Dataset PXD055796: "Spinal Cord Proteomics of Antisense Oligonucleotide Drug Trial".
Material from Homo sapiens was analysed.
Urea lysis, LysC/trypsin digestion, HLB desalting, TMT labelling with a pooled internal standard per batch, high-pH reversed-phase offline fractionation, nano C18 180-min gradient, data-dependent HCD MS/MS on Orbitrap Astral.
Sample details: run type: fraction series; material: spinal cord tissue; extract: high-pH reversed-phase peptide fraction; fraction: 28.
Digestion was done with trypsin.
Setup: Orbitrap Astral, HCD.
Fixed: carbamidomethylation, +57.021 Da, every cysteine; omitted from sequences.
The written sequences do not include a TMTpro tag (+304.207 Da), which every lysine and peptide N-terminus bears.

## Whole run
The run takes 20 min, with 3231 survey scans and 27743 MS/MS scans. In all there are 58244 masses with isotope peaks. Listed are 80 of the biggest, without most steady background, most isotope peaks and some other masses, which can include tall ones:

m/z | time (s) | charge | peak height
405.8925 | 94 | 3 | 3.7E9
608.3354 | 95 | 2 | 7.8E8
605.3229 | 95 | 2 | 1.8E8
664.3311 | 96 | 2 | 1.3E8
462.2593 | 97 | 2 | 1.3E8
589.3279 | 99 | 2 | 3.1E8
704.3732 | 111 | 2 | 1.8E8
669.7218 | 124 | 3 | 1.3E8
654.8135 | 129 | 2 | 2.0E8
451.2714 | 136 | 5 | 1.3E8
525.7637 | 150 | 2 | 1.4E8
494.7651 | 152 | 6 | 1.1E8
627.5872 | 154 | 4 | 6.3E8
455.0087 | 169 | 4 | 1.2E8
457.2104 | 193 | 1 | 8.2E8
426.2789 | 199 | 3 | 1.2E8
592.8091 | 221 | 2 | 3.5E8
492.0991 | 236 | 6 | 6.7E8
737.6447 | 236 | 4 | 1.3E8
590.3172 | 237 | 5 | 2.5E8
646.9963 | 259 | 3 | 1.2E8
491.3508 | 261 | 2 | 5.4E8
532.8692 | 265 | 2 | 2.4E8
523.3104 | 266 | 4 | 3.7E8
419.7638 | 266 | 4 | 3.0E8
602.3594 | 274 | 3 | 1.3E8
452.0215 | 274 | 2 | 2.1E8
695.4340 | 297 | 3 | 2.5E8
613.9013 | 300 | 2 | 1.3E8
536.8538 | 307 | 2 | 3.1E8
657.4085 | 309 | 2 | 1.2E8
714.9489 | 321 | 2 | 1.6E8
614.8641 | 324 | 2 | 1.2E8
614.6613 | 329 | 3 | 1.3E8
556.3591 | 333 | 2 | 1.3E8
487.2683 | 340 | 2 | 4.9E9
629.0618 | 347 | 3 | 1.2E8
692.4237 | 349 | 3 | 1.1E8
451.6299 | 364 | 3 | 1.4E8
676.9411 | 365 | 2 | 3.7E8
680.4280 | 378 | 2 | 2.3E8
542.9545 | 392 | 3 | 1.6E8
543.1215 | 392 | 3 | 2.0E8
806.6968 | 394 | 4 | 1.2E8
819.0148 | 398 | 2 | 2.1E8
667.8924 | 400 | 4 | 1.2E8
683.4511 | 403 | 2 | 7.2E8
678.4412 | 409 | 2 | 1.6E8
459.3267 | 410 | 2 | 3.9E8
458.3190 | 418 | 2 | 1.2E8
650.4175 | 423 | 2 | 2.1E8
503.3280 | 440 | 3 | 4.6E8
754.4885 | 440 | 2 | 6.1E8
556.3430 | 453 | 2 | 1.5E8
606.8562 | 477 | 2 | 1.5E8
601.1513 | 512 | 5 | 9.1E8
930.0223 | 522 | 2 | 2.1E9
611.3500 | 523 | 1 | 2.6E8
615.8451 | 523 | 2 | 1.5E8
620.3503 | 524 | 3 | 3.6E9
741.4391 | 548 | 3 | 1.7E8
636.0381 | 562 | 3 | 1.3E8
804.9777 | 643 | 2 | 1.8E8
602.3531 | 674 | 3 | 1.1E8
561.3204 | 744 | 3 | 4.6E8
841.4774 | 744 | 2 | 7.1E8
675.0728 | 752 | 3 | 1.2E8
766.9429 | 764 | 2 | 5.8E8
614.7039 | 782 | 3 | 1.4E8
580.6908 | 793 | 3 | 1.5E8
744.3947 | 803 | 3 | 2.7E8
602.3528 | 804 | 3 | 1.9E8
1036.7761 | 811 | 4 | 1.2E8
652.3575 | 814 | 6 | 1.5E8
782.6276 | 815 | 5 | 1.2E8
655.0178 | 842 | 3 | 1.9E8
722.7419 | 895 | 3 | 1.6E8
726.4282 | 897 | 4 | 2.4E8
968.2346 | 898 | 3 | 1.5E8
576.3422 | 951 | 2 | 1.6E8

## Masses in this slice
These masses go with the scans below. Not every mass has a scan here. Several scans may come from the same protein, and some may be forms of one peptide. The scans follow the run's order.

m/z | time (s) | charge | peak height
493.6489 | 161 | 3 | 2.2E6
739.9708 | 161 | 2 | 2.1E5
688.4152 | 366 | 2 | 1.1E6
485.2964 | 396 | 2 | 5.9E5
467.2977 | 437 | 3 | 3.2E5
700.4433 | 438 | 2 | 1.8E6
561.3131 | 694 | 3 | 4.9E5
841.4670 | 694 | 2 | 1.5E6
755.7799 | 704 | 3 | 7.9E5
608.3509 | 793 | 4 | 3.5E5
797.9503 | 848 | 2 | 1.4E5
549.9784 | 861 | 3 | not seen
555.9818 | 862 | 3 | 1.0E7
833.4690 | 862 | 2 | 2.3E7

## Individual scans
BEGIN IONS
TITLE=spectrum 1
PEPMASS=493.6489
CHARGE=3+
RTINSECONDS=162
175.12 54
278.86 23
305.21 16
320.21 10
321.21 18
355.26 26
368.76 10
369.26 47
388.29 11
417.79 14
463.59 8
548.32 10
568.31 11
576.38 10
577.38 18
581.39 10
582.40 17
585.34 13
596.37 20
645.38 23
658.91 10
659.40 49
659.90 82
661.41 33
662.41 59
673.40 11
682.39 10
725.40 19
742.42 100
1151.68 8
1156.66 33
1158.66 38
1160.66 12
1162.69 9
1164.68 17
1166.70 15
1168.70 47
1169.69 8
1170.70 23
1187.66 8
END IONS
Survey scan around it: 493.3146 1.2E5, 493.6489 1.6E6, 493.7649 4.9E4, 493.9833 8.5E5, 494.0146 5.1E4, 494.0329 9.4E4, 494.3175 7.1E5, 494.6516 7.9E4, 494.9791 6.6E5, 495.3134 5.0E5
Peak assignments:
175.12	y1
548.32	y4
645.38	y5
742.42	y6
369.26	b1(2+)
417.79	b2(2+)
596.37	b5(2+)
725.40	y6-NH3
568.31	internal PPPYL
305.21	cleaved tag
Ranking:
1) KPPPYLR [very strong]

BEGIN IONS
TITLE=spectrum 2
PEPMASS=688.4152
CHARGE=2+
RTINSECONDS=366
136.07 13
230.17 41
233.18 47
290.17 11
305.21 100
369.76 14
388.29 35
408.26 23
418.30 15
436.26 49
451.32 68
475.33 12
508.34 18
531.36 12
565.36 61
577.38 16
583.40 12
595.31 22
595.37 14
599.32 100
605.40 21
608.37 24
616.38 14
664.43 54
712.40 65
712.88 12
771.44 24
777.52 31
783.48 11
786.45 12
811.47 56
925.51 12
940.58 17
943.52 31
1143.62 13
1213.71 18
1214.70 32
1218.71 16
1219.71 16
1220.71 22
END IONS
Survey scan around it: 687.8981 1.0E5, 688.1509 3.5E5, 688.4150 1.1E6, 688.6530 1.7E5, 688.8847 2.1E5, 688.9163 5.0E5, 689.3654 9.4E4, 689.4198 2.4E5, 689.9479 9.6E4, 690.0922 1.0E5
Peak assignments:
451.32	y1
508.34	y2
605.40	y3
608.37	b3
771.44	b4
925.51	b6
136.07	imm Y
305.21	cleaved tag
Ranking:
1) FVGYPGK [weak]

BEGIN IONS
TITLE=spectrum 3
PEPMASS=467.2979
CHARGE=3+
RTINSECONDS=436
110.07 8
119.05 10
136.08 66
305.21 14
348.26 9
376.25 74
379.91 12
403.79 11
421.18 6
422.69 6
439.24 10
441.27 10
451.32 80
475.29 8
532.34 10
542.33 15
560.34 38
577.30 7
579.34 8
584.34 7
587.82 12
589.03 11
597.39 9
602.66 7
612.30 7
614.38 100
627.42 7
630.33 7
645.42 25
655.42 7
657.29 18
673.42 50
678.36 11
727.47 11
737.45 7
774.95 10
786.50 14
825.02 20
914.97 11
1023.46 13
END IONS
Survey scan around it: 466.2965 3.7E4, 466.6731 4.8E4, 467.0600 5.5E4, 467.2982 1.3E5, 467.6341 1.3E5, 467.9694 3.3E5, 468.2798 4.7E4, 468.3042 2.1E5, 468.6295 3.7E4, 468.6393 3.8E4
Peak assignments:
451.32	y1
614.38	y2
727.47	y3
376.25	b1
560.34	b3
673.42	b4
786.50	b5
542.33	b3-H2O
655.42	b4-H2O
348.26	a1
532.34	a3
645.42	a4
136.08	imm Y
305.21	cleaved tag
Ranking:
1) APSLLYK [very strong]

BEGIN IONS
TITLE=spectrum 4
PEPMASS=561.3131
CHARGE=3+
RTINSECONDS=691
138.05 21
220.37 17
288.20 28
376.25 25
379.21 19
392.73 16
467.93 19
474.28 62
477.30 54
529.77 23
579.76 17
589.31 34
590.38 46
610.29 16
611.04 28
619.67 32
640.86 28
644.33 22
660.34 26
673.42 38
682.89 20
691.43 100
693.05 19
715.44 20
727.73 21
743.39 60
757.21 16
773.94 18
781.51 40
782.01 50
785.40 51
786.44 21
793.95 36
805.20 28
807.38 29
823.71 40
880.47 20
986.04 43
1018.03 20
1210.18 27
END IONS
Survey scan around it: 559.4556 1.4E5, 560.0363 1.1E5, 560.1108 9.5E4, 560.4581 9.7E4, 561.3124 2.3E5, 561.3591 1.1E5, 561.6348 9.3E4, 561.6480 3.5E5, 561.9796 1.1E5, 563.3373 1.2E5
Peak assignments:
288.20	y2
474.28	y3
589.31	y4
660.34	y5
807.38	y6
376.25	b1
477.30	b2
590.38	b3
691.43	b4
673.42	b4-H2O
Ranking:
1) ATLTLAM(ox)ADWLR [very strong]

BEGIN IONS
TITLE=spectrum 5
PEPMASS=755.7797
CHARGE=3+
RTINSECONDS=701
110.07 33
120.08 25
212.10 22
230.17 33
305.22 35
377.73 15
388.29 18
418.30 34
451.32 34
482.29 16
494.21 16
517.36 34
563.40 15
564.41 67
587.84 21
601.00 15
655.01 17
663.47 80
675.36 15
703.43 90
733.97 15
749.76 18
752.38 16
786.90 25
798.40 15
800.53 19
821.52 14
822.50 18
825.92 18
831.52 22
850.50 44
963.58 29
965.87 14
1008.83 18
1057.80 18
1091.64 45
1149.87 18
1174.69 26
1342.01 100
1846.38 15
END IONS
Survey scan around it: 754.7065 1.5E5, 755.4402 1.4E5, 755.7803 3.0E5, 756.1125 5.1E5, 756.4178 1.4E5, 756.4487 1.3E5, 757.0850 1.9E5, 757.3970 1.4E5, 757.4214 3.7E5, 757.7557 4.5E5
Peak assignments:
451.32	y1
564.41	y2
663.47	y3
800.53	y4
482.29	y5(2+)
1174.69	y8
587.84	y8(2+)
418.30	b1
517.36	b2
703.43	b4
850.50	b5
963.58	b6
1091.64	b7
822.50	a5
212.10	internal PGG
110.07	imm H
120.08	imm F
305.22	cleaved tag
Ranking:
1) IVGEFLQPGGYHVLK [very strong]

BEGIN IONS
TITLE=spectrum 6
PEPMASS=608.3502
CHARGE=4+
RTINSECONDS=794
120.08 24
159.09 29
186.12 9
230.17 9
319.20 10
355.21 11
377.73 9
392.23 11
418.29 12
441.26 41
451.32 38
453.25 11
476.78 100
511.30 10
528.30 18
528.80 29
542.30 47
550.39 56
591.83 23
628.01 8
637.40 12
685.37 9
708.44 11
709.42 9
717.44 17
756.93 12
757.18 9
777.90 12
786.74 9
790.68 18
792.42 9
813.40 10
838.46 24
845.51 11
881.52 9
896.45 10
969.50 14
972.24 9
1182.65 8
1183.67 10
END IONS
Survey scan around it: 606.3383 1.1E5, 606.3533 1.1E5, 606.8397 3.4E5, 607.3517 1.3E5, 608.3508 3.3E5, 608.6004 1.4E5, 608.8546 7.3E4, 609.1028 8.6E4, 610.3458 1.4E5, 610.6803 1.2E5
Peak assignments:
451.32	y1
550.39	y2
881.52	b6
441.26	b6(2+)
476.78	b7(2+)
542.30	b8(2+)
1182.65	b9
591.83	b9(2+)
777.90	b12(2+)
511.30	b2-H2O
159.09	imm W
Ranking:
1) HSGPVVAMVWEGLNVVK [strong]

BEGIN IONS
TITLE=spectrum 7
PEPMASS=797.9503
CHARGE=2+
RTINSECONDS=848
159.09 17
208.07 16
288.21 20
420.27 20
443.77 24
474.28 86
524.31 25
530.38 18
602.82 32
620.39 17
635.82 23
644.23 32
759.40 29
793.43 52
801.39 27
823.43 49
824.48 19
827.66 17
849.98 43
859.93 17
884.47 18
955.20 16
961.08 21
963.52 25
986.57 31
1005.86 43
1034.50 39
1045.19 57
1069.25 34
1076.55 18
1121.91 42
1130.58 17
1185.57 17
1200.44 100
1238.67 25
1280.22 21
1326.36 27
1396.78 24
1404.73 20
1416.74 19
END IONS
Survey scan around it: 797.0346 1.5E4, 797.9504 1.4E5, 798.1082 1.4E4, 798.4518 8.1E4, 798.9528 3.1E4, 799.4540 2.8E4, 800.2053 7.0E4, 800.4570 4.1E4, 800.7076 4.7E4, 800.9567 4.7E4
Peak assignments:
288.21	y2
474.28	y3
1076.55	y9
620.39	b3
159.09	imm W
Ranking:
1) TLTLAMADWLR [weak]

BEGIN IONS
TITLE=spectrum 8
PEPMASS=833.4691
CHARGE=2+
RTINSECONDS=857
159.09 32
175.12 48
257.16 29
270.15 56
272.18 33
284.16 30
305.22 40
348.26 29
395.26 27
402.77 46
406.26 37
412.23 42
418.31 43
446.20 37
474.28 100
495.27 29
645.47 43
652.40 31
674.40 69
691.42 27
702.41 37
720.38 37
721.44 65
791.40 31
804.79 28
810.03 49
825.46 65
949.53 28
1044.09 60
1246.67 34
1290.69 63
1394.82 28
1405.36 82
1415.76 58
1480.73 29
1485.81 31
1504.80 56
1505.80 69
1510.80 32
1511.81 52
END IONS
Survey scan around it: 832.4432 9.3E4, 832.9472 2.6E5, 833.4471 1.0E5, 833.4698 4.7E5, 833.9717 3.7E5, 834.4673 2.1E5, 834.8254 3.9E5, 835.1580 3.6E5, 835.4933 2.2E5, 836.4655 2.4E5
Compared with scan 4, the neutral mass is about 15.99 Da lighter. The peaks in common include that scan's b4 and y3. Shifted by that mass: scan 4's y6 to 791.40.
Peak assignments:
175.12	y1
474.28	y3
791.40	y6
1290.69	y11
691.42	b4
348.26	a1
159.09	imm W
305.22	cleaved tag
Ranking:
1) ATLTLAMADWLR [strong]

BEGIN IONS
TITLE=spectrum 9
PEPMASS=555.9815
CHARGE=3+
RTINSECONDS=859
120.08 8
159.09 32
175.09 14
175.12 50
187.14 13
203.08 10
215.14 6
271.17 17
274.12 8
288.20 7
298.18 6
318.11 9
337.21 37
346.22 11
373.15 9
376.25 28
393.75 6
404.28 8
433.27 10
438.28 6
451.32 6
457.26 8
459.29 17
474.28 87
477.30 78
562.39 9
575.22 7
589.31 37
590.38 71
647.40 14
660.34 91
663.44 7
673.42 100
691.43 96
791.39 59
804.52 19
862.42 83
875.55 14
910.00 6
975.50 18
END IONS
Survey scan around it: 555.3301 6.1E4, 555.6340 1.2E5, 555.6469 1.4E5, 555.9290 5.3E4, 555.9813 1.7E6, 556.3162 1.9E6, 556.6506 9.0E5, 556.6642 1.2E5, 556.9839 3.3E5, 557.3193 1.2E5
The same neutral mass as scan 8, in a different charge state and at about the same time. Shared peaks include scan 8's b4, y1, y3 and y6.
Peak assignments:
175.12	y1
288.20	y2
474.28	y3
589.31	y4
660.34	y5
791.39	y6
862.42	y7
975.50	y8
376.25	b1
477.30	b2
590.38	b3
691.43	b4
804.52	b5
875.55	b6
271.17	y2-NH3
457.26	y3-NH3
459.29	b2-H2O
673.42	b4-H2O
562.39	a3
663.44	a4
175.09	internal AM-CO
187.14	internal TL-CO
203.08	internal AM
215.14	internal TL
318.11	internal MAD
373.15	internal ADW
159.09	imm W
Ranking:
1) ATLTLAMADWLR [very strong]

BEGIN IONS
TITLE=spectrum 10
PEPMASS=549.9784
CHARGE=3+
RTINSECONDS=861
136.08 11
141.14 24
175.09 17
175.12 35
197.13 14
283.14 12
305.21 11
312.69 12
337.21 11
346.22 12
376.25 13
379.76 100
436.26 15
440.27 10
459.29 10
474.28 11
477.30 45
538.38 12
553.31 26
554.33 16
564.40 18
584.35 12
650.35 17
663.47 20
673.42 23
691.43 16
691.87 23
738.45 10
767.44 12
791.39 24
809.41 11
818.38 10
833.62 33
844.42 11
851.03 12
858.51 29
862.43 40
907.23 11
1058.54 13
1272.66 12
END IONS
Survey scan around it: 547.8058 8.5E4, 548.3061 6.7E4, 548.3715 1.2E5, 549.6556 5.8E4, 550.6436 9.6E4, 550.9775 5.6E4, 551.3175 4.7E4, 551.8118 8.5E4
Relative to scan 9, this peptide measures about 18.01 Da lighter. Shared peaks include that scan's b1, b2, y1, y3, y6 and y7. Moved by the same mass: scan 9's b4 to 673.42.
Peak assignments:
175.12	y1
474.28	y3
791.39	y6
862.43	y7
1058.54	y9
1272.66	y11
376.25	b1
477.30	b2
673.42	b4
305.21	cleaved tag
Ranking:
1) ATLT(-h2o)LAMADWLR [moderate]

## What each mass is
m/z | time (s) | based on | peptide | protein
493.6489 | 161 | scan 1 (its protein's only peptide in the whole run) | KPPPYLR | UBE2L6 (rests on one peptide)
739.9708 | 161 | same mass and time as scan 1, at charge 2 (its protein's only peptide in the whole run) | KPPPYLR | UBE2L6 (rests on one peptide)
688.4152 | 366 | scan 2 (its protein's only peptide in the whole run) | FVGYPGK (uncertain) | ANO5, if the peptide is right (rests on one peptide)
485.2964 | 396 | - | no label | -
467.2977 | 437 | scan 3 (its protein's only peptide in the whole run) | APSLLYK | ASCC1 (rests on one peptide)
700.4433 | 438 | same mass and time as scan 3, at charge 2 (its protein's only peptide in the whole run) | APSLLYK | ASCC1 (rests on one peptide)
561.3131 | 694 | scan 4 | ATLTLAM(ox)ADWLR | SYNM
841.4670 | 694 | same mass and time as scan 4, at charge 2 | ATLTLAM(ox)ADWLR | SYNM
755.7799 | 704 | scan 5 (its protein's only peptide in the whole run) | IVGEFLQPGGYHVLK | SQLE (rests on one peptide)
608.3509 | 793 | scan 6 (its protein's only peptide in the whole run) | HSGPVVAMVWEGLNVVK | NME2 (or a close relative) (rests on one peptide)
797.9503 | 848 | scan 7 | TLTLAMADWLR (only a guess) | SYNM, if the peptide is right
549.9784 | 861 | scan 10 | ATLT(-h2o)LAMADWLR (uncertain) | SYNM, if the peptide is right
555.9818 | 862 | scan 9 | ATLTLAMADWLR | SYNM
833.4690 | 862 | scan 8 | ATLTLAMADWLR | SYNM